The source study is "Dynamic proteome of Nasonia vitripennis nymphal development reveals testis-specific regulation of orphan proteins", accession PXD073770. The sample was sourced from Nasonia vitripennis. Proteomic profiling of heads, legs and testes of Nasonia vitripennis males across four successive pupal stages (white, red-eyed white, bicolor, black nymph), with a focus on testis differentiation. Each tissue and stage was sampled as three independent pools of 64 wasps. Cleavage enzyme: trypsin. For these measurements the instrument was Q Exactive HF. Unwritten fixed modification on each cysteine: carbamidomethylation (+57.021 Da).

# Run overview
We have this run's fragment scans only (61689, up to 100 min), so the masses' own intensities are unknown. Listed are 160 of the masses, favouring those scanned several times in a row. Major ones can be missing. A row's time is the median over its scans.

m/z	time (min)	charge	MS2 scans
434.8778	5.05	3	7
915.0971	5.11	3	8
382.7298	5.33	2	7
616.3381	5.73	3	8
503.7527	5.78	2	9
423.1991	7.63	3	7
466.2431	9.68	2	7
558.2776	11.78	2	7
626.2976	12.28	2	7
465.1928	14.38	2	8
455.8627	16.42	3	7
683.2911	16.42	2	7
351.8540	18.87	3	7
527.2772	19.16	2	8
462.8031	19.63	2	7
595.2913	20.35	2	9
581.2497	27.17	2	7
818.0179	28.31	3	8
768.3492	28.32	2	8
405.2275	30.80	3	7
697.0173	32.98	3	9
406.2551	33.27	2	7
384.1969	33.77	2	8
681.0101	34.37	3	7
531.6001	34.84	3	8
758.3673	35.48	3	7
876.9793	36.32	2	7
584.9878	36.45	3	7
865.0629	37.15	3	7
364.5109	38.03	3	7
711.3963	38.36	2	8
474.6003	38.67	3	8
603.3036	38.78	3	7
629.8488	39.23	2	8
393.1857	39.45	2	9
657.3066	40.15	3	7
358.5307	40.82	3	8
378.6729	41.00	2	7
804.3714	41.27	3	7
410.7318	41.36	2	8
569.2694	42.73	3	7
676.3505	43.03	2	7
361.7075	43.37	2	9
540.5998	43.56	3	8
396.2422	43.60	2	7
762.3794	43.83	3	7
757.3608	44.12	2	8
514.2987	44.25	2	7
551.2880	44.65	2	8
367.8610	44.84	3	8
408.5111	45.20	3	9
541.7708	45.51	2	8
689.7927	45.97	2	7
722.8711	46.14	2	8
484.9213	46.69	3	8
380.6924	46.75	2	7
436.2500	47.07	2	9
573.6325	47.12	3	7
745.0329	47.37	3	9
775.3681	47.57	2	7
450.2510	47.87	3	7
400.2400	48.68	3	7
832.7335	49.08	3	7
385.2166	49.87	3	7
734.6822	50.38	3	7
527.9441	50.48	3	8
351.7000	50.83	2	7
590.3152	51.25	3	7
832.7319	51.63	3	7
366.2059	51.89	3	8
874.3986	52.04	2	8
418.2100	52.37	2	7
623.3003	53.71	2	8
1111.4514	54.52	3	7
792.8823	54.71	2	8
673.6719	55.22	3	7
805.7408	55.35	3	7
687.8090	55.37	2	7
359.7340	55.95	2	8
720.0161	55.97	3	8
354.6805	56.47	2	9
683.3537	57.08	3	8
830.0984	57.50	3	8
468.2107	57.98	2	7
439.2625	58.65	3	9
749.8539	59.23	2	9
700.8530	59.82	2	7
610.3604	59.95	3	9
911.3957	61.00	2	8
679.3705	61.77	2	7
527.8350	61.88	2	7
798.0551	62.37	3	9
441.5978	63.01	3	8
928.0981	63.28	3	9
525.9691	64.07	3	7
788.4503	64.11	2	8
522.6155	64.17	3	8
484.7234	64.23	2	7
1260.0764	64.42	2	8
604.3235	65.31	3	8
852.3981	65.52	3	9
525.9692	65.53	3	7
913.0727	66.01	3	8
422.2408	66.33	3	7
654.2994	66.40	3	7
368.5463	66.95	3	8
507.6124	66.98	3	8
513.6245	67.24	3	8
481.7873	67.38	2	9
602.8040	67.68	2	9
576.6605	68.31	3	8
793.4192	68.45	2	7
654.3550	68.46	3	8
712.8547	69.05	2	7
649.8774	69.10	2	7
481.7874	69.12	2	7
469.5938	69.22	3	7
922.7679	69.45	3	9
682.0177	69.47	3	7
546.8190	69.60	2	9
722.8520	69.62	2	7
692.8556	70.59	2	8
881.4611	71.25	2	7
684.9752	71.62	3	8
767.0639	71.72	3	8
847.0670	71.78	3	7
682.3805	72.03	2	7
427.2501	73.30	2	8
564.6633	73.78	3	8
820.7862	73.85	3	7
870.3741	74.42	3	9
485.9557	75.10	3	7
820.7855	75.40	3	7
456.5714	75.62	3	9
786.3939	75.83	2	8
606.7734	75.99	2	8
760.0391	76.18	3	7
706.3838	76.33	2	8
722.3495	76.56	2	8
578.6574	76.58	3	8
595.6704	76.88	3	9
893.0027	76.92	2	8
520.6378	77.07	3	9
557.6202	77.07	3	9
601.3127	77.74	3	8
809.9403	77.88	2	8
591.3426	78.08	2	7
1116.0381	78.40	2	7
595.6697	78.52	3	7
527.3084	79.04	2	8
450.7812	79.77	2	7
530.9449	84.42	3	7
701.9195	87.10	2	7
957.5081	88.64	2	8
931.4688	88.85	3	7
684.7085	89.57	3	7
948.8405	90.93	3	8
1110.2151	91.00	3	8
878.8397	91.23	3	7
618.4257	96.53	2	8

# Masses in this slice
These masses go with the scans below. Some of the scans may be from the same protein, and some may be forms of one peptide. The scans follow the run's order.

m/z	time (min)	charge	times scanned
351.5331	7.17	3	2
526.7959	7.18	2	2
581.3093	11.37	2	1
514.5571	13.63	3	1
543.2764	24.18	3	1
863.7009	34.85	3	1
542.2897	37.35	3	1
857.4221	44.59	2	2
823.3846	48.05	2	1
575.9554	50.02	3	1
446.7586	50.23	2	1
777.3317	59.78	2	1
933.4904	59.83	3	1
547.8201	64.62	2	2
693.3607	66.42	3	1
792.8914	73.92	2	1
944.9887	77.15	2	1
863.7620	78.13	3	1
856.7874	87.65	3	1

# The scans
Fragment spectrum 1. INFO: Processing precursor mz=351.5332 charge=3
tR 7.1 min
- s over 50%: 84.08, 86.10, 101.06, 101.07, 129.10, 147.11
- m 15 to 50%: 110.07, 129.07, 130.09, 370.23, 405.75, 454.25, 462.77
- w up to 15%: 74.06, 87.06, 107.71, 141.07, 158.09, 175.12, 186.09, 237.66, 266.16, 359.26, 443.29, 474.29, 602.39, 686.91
Labelled peaks: y1++ at 74.06 | imm K-NH3 at 84.08 | imm L/I at 86.10 | imm N at 87.06 | a2+ at 101.07 | imm H at 110.07 | b2+ at 129.07 | y1-H2O+ at 129.10 | y1-NH3+ at 130.09 | y1+ at 147.11 | int(AN-CO) at 158.09 | int(AN) at 186.09 | int(HK) at 266.16 | y3+ at 359.26 | y6++ at 370.23 | y7++ at 405.75 | y8-NH3++ at 454.25 | y8++ at 462.77 | y4+ at 474.29 | y5+ at 602.39
Suggested sequence: GANAHKDVLK
Chance of being right: 0.99
Protein: Trifunctional purine biosynthetic protein adenosine-3 (A0A7M7G3M4)

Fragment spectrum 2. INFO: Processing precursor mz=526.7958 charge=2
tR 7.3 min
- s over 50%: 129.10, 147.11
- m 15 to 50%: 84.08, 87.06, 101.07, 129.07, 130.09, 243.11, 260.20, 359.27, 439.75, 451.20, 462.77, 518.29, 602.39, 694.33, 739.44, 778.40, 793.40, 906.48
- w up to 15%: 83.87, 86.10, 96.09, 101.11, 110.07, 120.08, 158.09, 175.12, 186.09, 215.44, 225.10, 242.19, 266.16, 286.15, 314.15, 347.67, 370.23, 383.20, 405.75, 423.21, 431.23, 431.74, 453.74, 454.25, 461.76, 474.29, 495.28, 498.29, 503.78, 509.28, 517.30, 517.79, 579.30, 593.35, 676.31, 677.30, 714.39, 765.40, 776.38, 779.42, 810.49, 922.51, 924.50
Same neutral mass as scan 1, in a different charge state and at about the same time. Recurring here: scan 1's b2+, y1+, y3+, y4+, y5+, y6++, y7++ and y8++.
Labelled peaks: imm K-NH3 at 84.08 | imm L/I at 86.10 | imm N at 87.06 | a2+ at 101.07 | imm K at 101.11 | imm H at 110.07 | b2+ at 129.07 | y1-H2O+ at 129.10 | y1-NH3+ at 130.09 | y1+ at 147.11 | int(AN-CO) at 158.09 | int(AN) at 186.09 | b3-H2O+ at 225.10 | y2-H2O+ at 242.19 | b3+ at 243.11 | y2+ at 260.20 | int(HK) at 266.16 | a4+ at 286.15 | b4+ at 314.15 | b7++ at 347.67 | y3+ at 359.27 | y6++ at 370.23 | y7++ at 405.75 | a5+ at 423.21 | b5+ at 451.20 | b9++ at 453.74 | y8-NH3++ at 454.25 | y8++ at 462.77 | y4+ at 474.29 | y9++ at 498.29 | precursor-H2O++ at 517.79 | precursor-NH3++ at 518.29 | b6+ at 579.30 | y5+ at 602.39 | b7-H2O+ at 676.31 | b7-NH3+ at 677.30 | b7+ at 694.33 | y6+ at 739.44 | a8+ at 765.40 | b8-NH3+ at 776.38 | b8+ at 793.40 | y7+ at 810.49 | b9+ at 906.48
Suggested sequence: GANAHKDVLK
Chance of being right: 0.99
Protein: Trifunctional purine biosynthetic protein adenosine-3 (A0A7M7G3M4)

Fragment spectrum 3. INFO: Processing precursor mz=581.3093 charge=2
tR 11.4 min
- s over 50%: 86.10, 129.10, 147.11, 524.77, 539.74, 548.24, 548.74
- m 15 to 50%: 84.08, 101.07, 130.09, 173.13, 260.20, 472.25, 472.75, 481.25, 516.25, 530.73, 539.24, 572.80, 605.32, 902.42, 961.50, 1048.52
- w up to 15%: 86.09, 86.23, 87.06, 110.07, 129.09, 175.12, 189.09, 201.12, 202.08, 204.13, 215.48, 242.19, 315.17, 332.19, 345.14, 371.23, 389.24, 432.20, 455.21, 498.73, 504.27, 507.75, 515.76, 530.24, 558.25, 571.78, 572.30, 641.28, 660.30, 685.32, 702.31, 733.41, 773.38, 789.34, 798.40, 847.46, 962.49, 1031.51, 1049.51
Labelled peaks: imm K-NH3 at 84.08 | imm L/I at 86.10 | imm N at 87.06 | y1-H2O+ at 129.10 | y1-NH3+ at 130.09 | y1+ at 147.11 | a2+ at 173.13 | b2+ at 201.12 | int(SN) at 202.08 | y2-H2O+ at 242.19 | y2+ at 260.20 | b3+ at 315.17 | y3-H2O+ at 371.23 | y3+ at 389.24 | y8-H2O++ at 472.25 | y8-NH3++ at 472.75 | y8++ at 481.25 | y4+ at 504.27 | y9-H2O++ at 515.76 | y9-NH3++ at 516.25 | y9++ at 524.77 | precursor-H2O++ at 572.30 | precursor-NH3++ at 572.80 | y5+ at 605.32 | y6+ at 733.41 | b7+ at 773.38 | y7+ at 847.46 | b8+ at 902.42 | y8+ at 961.50 | y9-NH3+ at 1031.51 | y9+ at 1048.52
Suggested sequence: ISNNKTDELK
Chance of being right: 0.99
Protein: MYND-type domain-containing protein (100122719, A0A7M7G8F1)

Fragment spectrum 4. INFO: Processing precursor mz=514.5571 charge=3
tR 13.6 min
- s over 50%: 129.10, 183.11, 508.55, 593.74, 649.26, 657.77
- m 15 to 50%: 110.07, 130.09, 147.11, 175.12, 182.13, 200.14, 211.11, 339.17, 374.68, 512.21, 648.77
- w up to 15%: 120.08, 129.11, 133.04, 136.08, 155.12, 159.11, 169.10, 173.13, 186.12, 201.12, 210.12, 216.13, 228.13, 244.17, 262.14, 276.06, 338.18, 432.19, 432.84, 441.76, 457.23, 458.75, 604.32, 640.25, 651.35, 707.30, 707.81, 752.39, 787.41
Labelled peaks: imm R at 129.11 | imm C(cam) at 133.04 | imm Y at 136.08 | y1+ at 175.12 | a2+ at 200.14 | b2-H2O+ at 210.12 | b2-NH3+ at 211.11 | b2+ at 228.13 | int(CD) at 276.06 | b3-H2O+ at 338.18 | b3-NH3+ at 339.17 | y5++ at 374.68 | y6++ at 432.19 | precursor-H2O+++ at 508.55 | y7++ at 512.21 | y8++ at 593.74 | y9-H2O++ at 648.77 | y9-NH3++ at 649.26 | y9++ at 657.77 | y10++ at 707.30
Suggested sequence: QVQYCDRECQR
Chance of being right: 0.99
Protein: MYND-type domain-containing protein (100122719, A0A7M7G8F1)

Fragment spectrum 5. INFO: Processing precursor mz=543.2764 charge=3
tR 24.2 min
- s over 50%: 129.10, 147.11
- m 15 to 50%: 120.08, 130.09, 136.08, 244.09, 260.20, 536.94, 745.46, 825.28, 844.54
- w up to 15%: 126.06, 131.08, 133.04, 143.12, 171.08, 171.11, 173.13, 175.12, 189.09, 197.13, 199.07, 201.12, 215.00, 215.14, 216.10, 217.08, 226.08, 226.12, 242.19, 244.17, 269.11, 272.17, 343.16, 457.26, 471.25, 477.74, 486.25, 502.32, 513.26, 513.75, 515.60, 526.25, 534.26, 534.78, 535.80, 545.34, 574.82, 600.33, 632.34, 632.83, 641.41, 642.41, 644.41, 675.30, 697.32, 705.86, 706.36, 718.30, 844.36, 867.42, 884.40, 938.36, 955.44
Labelled peaks: imm F at 120.08 | y1-H2O+ at 129.10 | y1-NH3+ at 130.09 | y1+ at 147.11 | a2+ at 189.09 | b2-H2O+ at 199.07 | b2+ at 217.08 | y2-H2O+ at 242.19 | y2+ at 260.20 | y4+ at 502.32 | precursor-H2O+++ at 536.94 | y9++ at 574.82 | y10++ at 632.34 | b11-H2O++ at 675.30 | y11++ at 705.86 | y11++ iso1 at 706.36 | b6-H2O+ at 718.30
Suggested sequence: ESFDKEM(ox)NKELIK isolated at M+1
Chance of being right: 0.99
Protein: Trifunctional purine biosynthetic protein adenosine-3 (A0A7M7G3M4)

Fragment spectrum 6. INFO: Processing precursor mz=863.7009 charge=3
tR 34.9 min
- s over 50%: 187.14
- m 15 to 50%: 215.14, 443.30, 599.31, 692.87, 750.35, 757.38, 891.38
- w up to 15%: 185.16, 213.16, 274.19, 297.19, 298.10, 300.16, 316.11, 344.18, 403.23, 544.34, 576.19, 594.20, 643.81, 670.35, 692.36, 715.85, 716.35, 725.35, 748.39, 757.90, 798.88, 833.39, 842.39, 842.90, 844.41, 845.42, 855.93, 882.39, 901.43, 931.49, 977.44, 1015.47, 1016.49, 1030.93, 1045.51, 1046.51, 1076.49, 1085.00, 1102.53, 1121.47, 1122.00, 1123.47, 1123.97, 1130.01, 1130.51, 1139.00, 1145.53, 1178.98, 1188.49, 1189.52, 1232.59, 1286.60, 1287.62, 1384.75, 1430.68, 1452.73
Labelled peaks: no ion series assigned
Suggested sequence: unknown

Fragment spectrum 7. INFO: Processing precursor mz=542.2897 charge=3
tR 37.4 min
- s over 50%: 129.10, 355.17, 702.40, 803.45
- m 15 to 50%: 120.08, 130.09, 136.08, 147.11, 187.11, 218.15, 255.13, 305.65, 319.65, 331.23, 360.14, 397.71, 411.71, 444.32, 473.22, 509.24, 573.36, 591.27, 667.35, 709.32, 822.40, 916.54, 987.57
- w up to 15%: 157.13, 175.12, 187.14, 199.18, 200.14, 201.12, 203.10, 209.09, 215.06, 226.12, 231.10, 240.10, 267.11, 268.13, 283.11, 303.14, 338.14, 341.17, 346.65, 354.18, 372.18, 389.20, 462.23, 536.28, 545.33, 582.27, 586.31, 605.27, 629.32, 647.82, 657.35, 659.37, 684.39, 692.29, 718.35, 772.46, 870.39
Labelled peaks: y1-H2O+ at 129.10 | y1-NH3+ at 130.09 | y1+ at 147.11 | y2-H2O+ at 200.14 | y2-NH3+ at 201.12 | y2+ at 218.15 | b5++ at 319.65 | y3+ at 331.23 | y4+ at 444.32 | precursor-H2O+++ at 536.28 | y5+ at 573.36 | b10-H2O++ at 582.27 | b10++ at 591.27 | b11++ at 647.82 | y9+ at 987.57
Suggested sequence: SDEKRSDVIELLAK with a sodium ion in place of a proton (+21.982 Da) (unlocalised)
Chance of being right: 0.40
Close rivals: none of these (confidence 0.60)
Protein: MYND-type domain-containing protein (100122719, A0A7M7G8F1), if the peptide is right

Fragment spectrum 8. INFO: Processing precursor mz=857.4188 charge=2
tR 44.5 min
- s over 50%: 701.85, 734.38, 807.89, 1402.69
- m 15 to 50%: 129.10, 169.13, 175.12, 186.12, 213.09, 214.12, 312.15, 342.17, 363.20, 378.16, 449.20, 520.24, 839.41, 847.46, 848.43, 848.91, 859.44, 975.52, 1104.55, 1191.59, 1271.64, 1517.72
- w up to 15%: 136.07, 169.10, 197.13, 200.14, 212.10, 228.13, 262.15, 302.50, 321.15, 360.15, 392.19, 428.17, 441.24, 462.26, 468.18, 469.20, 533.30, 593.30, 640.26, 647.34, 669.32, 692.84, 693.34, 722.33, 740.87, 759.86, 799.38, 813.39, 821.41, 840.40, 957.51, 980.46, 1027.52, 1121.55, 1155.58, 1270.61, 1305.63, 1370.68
Labelled peaks: a2+ at 169.13 | y1+ at 175.12 | b2+ at 197.13 | int(PN) at 212.10 | int(PD) at 213.09 | y2+ at 262.15 | b3+ at 312.15 | y3+ at 363.20 | int(PNSE) at 428.17 | y4+ at 462.26 | y5+ at 533.30 | int(PDPNSE) at 640.26 | y6+ at 647.34 | int(PNSEQI) at 669.32 | y13-H2O++ at 692.84 | y13-NH3++ at 693.34 | y13++ at 701.85 | y7+ at 734.38 | y15-NH3++ at 799.38 | y15++ at 807.89 | y8+ at 847.46 | precursor-NH3++ at 848.91 | y9-H2O+ at 957.51 | y9+ at 975.52 | b9+ at 980.46 | y10+ at 1104.55 | y11+ at 1191.59 | y12+ at 1305.63 | y13+ at 1402.69 | y14+ at 1517.72
Suggested sequence: VPDPNSEQISNAVTSR
Chance of being right: 0.90
Protein: MYND-type domain-containing protein (100122719, A0A7M7G8F1)

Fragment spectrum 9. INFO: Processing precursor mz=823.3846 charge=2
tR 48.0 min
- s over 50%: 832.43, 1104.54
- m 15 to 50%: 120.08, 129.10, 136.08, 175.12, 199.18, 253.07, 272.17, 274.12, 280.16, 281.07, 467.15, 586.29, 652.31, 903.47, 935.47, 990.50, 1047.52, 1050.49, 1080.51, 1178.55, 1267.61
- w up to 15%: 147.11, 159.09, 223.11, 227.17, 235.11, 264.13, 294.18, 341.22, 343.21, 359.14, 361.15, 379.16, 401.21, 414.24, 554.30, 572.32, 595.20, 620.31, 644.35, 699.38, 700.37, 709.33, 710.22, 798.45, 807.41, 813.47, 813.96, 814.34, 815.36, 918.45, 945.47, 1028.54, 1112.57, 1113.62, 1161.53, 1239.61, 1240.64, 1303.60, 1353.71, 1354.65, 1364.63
Labelled peaks: imm F at 120.08 | imm Y at 136.08 | y1+ at 175.12 | int(SF) at 235.11 | a3+ at 264.13 | y2+ at 272.17 | b3-H2O+ at 274.12 | y3+ at 343.21 | b4-H2O+ at 361.15 | b4+ at 379.16 | y4+ at 414.24 | y6+ at 572.32 | b9+ at 814.34 | y8+ at 832.43 | y9+ at 903.47 | y10+ at 990.50 | y11+ at 1047.52 | y12+ at 1104.54 | y13+ at 1267.61
Suggested sequence: GSFSYGGSAPYSAAAPR
Chance of being right: 0.99
Protein: Annexin (A0A7M7QZF3)
Another precursor seems to contribute: LINPNM(ox)M(ox)VLGQEPR/2 at m/z 822.42, with b2+ at 227.17 | b3+ at 341.22 | y3+ at 401.21 | y5+ at 586.29 | y6+ at 699.38 | y7+ at 798.45 | y8+ at 945.47

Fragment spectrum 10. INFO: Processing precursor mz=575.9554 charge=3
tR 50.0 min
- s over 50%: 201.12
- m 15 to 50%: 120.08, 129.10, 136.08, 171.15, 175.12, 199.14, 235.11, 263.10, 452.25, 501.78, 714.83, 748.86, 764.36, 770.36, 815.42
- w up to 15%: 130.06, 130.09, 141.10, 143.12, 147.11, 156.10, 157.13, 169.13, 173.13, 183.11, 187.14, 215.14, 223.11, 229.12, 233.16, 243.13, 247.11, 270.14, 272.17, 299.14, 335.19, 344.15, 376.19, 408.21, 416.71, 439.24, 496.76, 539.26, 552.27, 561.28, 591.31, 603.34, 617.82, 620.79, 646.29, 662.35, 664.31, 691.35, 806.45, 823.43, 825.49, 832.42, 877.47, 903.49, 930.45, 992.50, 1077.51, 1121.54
Labelled peaks: imm F at 120.08 | imm Y at 136.08 | a2+ at 171.15 | y1+ at 175.12 | b2+ at 199.14 | y6++ at 408.21 | y8++ at 539.26 | y4+ at 603.34 | y9++ at 620.79 | y10++ at 664.31 | y11++ at 714.83 | y12++ at 764.36 | y6+ at 815.42 | y7+ at 930.45 | y8+ at 1077.51
Suggested sequence: VVVTSYFDPDKYHR
Chance of being right: 0.99
Protein: Splicing factor U2AF subunit (A0A7M7QA23)
Another precursor seems to contribute: DIDFLEDSKAQQSTK/3 at m/z 575.62, with y1+ at 147.11 | b2+ at 229.12 | y3+ at 335.19 | b3+ at 344.15 | y5+ at 591.31 | y6+ at 662.35 | y8+ at 877.47 | y9+ at 992.50 | y10+ at 1121.54

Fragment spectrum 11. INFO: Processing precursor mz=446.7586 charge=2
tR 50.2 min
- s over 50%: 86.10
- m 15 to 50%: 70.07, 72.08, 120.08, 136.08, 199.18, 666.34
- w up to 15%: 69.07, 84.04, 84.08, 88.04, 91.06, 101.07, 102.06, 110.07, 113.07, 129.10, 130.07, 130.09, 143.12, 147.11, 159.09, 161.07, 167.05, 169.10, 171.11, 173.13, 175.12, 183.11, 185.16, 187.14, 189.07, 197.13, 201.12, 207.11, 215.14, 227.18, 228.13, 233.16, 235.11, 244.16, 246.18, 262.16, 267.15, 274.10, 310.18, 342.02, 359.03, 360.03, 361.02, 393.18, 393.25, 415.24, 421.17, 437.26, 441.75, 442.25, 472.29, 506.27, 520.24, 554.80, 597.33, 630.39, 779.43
Labelled peaks: imm V at 72.08 | imm K-NH3 at 84.08 | imm L/I at 86.10 | imm D at 88.04 | imm F at 120.08 | y1-H2O+ at 129.10 | y1-NH3+ at 130.09 | y1+ at 147.11 | int(LS-CO) at 173.13 | int(LS-H2O) at 183.11 | a2+ at 199.18 | int(LS) at 201.12 | b2+ at 227.18 | y2+ at 246.18 | int(SAD) at 274.10 | y3+ at 393.25 | int(SADF) at 421.17 | y6+ at 666.34 | y7+ at 779.43
Suggested sequence: ILSADFVK
Chance of being right: 0.98
Protein: Trifunctional purine biosynthetic protein adenosine-3 (A0A7M7G3M4)

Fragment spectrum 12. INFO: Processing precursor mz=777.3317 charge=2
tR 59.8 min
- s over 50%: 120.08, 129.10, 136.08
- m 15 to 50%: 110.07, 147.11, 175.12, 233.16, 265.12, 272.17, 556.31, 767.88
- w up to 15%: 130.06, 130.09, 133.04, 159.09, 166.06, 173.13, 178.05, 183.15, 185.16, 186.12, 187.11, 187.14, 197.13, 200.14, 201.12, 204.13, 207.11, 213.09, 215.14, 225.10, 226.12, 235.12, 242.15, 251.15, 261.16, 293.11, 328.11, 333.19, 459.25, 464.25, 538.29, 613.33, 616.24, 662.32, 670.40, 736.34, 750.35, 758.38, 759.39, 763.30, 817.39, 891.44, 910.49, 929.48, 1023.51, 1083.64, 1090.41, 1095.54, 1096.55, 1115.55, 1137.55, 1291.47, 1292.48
Labelled peaks: no ion series assigned
Suggested sequence: unknown

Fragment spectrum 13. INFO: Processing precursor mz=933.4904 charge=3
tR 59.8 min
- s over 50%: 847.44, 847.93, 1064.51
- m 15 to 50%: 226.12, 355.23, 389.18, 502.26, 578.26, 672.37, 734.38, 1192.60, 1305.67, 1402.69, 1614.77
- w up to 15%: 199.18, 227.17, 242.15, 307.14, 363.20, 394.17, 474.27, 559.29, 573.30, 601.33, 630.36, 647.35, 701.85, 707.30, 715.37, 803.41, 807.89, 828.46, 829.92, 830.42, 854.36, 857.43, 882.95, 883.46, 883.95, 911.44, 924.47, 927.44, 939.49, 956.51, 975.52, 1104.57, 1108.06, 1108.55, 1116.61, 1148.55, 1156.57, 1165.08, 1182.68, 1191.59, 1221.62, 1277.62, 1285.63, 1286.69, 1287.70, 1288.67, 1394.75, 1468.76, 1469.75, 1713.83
Labelled peaks: a2+ at 199.18 | b2+ at 227.17 | b3+ at 355.23 | y3+ at 363.20 | y6+ at 647.35 | y13++ at 701.85 | y7+ at 734.38 | y15++ at 807.89 | y16++ at 857.43 | y9+ at 975.52 | y10+ at 1104.57 | y21++ at 1108.06 | y22-NH3++ at 1156.57 | y22++ at 1165.08 | b11+ at 1182.68 | y11+ at 1191.59 | y11+ iso1 at 1192.60 | y23++ at 1221.62 | y24++ at 1285.63 | b13+ at 1394.75 | y13+ at 1402.69 | y15+ at 1614.77 | y16+ at 1713.83
Suggested sequence: LIQLNTSNAKVPDPNSEQISNAVTSR isolated at M+2
Chance of being right: 0.99
Protein: MYND-type domain-containing protein (100122719, A0A7M7G8F1)

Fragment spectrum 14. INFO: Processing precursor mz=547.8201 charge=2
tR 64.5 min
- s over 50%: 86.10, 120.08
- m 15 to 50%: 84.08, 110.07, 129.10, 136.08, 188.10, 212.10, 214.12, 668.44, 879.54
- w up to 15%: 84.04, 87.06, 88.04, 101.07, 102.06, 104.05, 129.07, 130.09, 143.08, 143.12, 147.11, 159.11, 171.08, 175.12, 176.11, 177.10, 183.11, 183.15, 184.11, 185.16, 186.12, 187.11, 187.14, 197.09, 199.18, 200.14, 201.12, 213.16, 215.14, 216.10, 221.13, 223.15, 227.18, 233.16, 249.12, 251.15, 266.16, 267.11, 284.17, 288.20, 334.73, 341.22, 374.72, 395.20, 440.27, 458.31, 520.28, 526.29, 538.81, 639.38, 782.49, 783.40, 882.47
Labelled peaks: imm L/I at 86.10 | a1+ at 87.06 | y1+ at 175.12 | a2+ at 188.10 | b2+ at 216.10 | y2+ at 288.20 | y6++ at 334.73 | y8++ at 440.27 | y4+ at 458.31 | precursor-H2O++ at 538.81 | y6+ at 668.44 | y7+ at 782.49 | y8+ at 879.54
Suggested sequence: NTPNPLGILR
Chance of being right: 0.99
Protein: Indole-3-acetaldehyde oxidase (A0A7M7HAK7)

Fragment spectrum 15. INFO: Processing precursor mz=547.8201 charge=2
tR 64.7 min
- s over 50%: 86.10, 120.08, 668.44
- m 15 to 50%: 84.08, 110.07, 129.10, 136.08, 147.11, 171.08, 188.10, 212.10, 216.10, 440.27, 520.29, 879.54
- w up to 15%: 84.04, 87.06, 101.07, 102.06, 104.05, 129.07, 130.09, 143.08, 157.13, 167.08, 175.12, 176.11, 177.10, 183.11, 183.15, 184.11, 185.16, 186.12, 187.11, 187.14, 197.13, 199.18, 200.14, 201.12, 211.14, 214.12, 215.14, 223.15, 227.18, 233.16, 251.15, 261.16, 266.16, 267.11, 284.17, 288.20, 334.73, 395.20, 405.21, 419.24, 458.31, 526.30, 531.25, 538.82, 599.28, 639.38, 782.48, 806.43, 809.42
Same precursor as scan 14 and at about the same time. Shared peaks include that scan's y1+, y2+, y4+, y6+, y6++, y7+, y8+ and y8++.
Labelled peaks: imm L/I at 86.10 | a1+ at 87.06 | y1+ at 175.12 | a2+ at 188.10 | b2+ at 216.10 | y2+ at 288.20 | y6++ at 334.73 | y8++ at 440.27 | y4+ at 458.31 | precursor-H2O++ at 538.82 | y6+ at 668.44 | y7+ at 782.48 | y8+ at 879.54
Suggested sequence: NTPNPLGILR
Chance of being right: 0.99
Protein: Indole-3-acetaldehyde oxidase (A0A7M7HAK7)

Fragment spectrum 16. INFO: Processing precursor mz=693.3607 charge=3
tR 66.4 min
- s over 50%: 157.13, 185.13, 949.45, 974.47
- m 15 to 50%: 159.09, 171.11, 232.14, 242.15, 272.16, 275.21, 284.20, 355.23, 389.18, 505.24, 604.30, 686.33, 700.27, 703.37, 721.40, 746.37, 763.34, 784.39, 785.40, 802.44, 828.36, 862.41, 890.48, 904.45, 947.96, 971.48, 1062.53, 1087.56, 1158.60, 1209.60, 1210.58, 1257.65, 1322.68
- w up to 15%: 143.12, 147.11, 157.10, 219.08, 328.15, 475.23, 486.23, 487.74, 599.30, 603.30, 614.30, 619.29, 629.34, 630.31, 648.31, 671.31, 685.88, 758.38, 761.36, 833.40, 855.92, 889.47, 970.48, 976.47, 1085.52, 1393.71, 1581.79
Labelled peaks: no ion series assigned
Suggested sequence: no reliable match
Some peaks fit a peptide that may have been co-isolated: DRNGEVLWNTSVVVGTDGR/3 at m/z 692.01, with y2+ at 232.14 | y5+ at 505.24 | y6+ at 604.30 | b6+ at 671.31 | y7+ at 703.37 | b7+ at 784.39 | b8+ at 970.48

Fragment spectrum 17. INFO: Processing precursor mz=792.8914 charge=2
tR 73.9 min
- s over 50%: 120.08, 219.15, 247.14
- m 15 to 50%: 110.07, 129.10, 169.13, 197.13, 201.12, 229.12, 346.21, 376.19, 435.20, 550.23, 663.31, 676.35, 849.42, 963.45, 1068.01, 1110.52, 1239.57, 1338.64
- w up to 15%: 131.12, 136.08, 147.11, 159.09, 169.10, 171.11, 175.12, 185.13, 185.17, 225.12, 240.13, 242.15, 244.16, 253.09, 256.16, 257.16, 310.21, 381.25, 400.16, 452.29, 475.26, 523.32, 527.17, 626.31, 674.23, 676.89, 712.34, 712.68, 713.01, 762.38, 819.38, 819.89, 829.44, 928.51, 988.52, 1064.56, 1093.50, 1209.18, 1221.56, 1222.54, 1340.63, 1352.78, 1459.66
Labelled peaks: imm F at 120.08 | y1-H2O+ at 129.10 | y1+ at 147.11 | int(VE-CO) at 201.12 | a2+ at 219.15 | int(VE) at 229.12 | b2+ at 247.14 | y2-H2O+ at 257.16 | b3+ at 346.21 | int(FVE) at 376.19 | y3+ at 435.20 | b4+ at 475.26 | y4+ at 550.23 | y5+ at 663.31 | y6+ at 762.38 | y7+ at 849.42 | y8+ at 963.45 | y9-NH3+ at 1093.50 | y9+ at 1110.52 | y10-H2O+ at 1221.56 | y10-NH3+ at 1222.54 | y10+ at 1239.57 | y11+ at 1338.64
Suggested sequence: VFVEFNSVLDCQK
Chance of being right: 0.99
Protein: Splicing factor U2AF subunit (A0A7M7QA23)

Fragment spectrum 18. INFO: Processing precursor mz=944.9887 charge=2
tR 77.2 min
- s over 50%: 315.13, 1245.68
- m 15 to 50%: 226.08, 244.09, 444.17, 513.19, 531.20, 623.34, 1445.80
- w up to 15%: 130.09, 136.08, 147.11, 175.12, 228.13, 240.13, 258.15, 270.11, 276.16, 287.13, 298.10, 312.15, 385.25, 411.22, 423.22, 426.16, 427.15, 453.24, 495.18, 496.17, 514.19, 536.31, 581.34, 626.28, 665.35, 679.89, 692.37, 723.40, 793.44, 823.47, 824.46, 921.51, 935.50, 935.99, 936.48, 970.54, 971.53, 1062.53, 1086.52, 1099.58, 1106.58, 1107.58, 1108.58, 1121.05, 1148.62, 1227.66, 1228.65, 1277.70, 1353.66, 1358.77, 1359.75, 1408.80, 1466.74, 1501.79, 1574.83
Labelled peaks: y1-NH3+ at 130.09 | y1+ at 147.11 | b2-H2O+ at 226.08 | int(NL) at 228.13 | b2+ at 244.09 | y2-H2O+ at 258.15 | y2+ at 276.16 | a3+ at 287.13 | b3-NH3+ at 298.10 | b3+ at 315.13 | y3+ at 423.22 | b4-H2O+ at 426.16 | b4-NH3+ at 427.15 | b4+ at 444.17 | int(PNLQ) at 453.24 | b5-H2O+ at 513.19 | b5+ at 531.20 | y4+ at 536.31 | int(PNLQK) at 581.34 | y10++ at 623.34 | b6-H2O+ at 626.28 | y5+ at 665.35 | y11++ at 679.89 | y12++ at 723.40 | y6+ at 793.44 | y7+ at 921.51 | precursor-H2O++ at 935.99 | precursor-NH3++ at 936.48 | y9+ at 1148.62 | y10-H2O+ at 1227.66 | y10-NH3+ at 1228.65 | y10+ at 1245.68 | b12+ at 1353.66 | y11+ at 1358.77 | y12+ at 1445.80 | b13+ at 1466.74 | y13+ at 1574.83
Suggested sequence: (ac)-SNAESLPNLQKEIFEK
Chance of being right: 0.99
Protein: MYND-type domain-containing protein (100122719, A0A7M7G8F1)

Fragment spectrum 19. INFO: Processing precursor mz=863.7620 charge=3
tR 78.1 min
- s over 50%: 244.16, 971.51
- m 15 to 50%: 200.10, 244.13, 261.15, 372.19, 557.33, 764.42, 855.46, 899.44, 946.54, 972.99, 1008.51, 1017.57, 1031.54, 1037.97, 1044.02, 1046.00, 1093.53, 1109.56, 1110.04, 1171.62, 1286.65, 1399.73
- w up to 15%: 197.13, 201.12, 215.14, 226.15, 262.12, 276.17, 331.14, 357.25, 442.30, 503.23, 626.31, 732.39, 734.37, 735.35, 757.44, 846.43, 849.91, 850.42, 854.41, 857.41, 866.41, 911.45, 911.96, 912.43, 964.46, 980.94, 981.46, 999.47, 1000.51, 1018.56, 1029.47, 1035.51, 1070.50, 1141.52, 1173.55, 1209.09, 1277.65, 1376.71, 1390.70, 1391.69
Labelled peaks: y2-H2O+ at 226.15 | b3+ at 244.13 | y2+ at 244.16 | int(AQM) at 331.14 | y3+ at 357.25 | b4+ at 372.19 | b5+ at 503.23 | y6+ at 732.39 | y15++ at 849.91 | y16++ at 899.44 | y8+ at 946.54 | y17-NH3++ at 964.46 | y17++ at 972.99 | y18++ at 1008.51 | y9+ at 1017.57 | y19-NH3++ at 1035.51 | y19++ at 1044.02 | y20++ at 1109.56 | b22++ at 1173.55 | y22++ at 1209.09 | y12+ at 1390.70
Suggested sequence: TAAQMAAFVGNHNCVATINNFIPK
Chance of being right: 0.99
Protein: MYND-type domain-containing protein (100122719, A0A7M7G8F1)
Another precursor seems to contribute: SIKLDSIPSIEAALDR/2 at m/z 864.48, with b2+ at 201.12 | b4+ at 442.30 | y9+ at 971.51 | y12+ at 1286.65 | y13+ at 1399.73

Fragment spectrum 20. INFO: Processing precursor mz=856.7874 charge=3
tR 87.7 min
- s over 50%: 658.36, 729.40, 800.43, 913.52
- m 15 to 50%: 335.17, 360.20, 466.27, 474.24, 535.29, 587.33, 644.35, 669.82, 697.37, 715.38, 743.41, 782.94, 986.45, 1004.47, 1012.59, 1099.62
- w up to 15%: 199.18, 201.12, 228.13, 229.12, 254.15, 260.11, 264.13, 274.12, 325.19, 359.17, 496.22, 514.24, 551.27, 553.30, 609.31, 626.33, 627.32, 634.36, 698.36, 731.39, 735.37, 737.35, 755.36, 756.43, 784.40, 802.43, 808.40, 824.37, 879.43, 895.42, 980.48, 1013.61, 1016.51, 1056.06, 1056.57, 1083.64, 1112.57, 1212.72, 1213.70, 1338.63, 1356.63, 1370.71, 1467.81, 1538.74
Labelled peaks: int(IS) at 201.12 | int(IN) at 228.13 | b2+ at 260.11 | b3+ at 359.17 | y3+ at 360.20 | int(PPSAI) at 466.27 | y4+ at 474.24 | b5-NH3+ at 514.24 | int(PPSAIS) at 553.30 | y5+ at 587.33 | b6-H2O+ at 626.33 | b6-NH3+ at 627.32 | b6+ at 644.35 | y6+ at 658.36 | b7-H2O+ at 697.37 | b7-NH3+ at 698.36 | b7+ at 715.38 | y7+ at 729.40 | y16++ at 782.94 | b8-H2O+ at 784.40 | y8+ at 800.43 | y9+ at 913.52 | b10-H2O+ at 986.45 | b10+ at 1004.47 | y10+ at 1012.59 | y11+ at 1099.62 | y12+ at 1212.72 | b14-H2O+ at 1338.63 | b14+ at 1356.63 | y15+ at 1467.81 | b16-H2O+ at 1538.74
Suggested sequence: QMVATLASSDPPSAISVIAAAINGQR
Chance of being right: 0.99
Protein: MYND-type domain-containing protein (100122719, A0A7M7G8F1)

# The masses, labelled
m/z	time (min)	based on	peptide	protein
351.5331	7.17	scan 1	GANAHKDVLK	Trifunctional purine biosynthetic protein adenosine-3 (A0A7M7G3M4)
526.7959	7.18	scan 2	GANAHKDVLK	Trifunctional purine biosynthetic protein adenosine-3 (A0A7M7G3M4)
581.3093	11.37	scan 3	ISNNKTDELK	MYND-type domain-containing protein (A0A7M7G8F1)
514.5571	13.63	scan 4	QVQYCDRECQR	MYND-type domain-containing protein (A0A7M7G8F1)
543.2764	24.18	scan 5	ESFDKEM(ox)NKELIK isolated at M+1	Trifunctional purine biosynthetic protein adenosine-3 (A0A7M7G3M4)
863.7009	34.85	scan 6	unlabelled	-
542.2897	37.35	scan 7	SDEKRSDVIELLAK with a sodium ion in place of a proton (+21.982 Da) (unlocalised) (only a guess)	MYND-type domain-containing protein (A0A7M7G8F1), if the peptide is right
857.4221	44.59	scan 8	VPDPNSEQISNAVTSR	MYND-type domain-containing protein (A0A7M7G8F1)
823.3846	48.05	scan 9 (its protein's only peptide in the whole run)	GSFSYGGSAPYSAAAPR	Annexin (A0A7M7QZF3) (rests on one peptide)
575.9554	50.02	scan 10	VVVTSYFDPDKYHR	Splicing factor U2AF subunit (A0A7M7QA23)
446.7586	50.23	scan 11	ILSADFVK	Trifunctional purine biosynthetic protein adenosine-3 (A0A7M7G3M4)
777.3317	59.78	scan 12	unlabelled	-
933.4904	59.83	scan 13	LIQLNTSNAKVPDPNSEQISNAVTSR isolated at M+2	MYND-type domain-containing protein (A0A7M7G8F1)
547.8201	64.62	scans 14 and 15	NTPNPLGILR	Indole-3-acetaldehyde oxidase (A0A7M7HAK7)
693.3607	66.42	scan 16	unlabelled	-
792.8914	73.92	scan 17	VFVEFNSVLDCQK	Splicing factor U2AF subunit (A0A7M7QA23)
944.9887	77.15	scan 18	(ac)-SNAESLPNLQKEIFEK	MYND-type domain-containing protein (A0A7M7G8F1)
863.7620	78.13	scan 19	TAAQMAAFVGNHNCVATINNFIPK	MYND-type domain-containing protein (A0A7M7G8F1)
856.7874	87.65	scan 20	QMVATLASSDPPSAISVIAAAINGQR	MYND-type domain-containing protein (A0A7M7G8F1)

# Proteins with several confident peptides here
- Scans 1, 2, 5 and 11: 3 peptides of Trifunctional purine biosynthetic protein adenosine-3 (A0A7M7G3M4). These scans cover residues 874-886, 900-907 and 926-935 of its 1010 residues.
- Scans 3, 4, 8, 13, 18, 19 and 20: 7 peptides of MYND-type domain-containing protein (100122719, A0A7M7G8F1). These scans cover residues 2-27, 113-136, 305-330, 356-366 and 379-404 of its 411 residues. Scan 7 may belong here too.
- Scans 10 and 17: 2 peptides of Splicing factor U2AF subunit (A0A7M7QA23). These scans cover residues 411-423 and 437-450 of its 453 residues.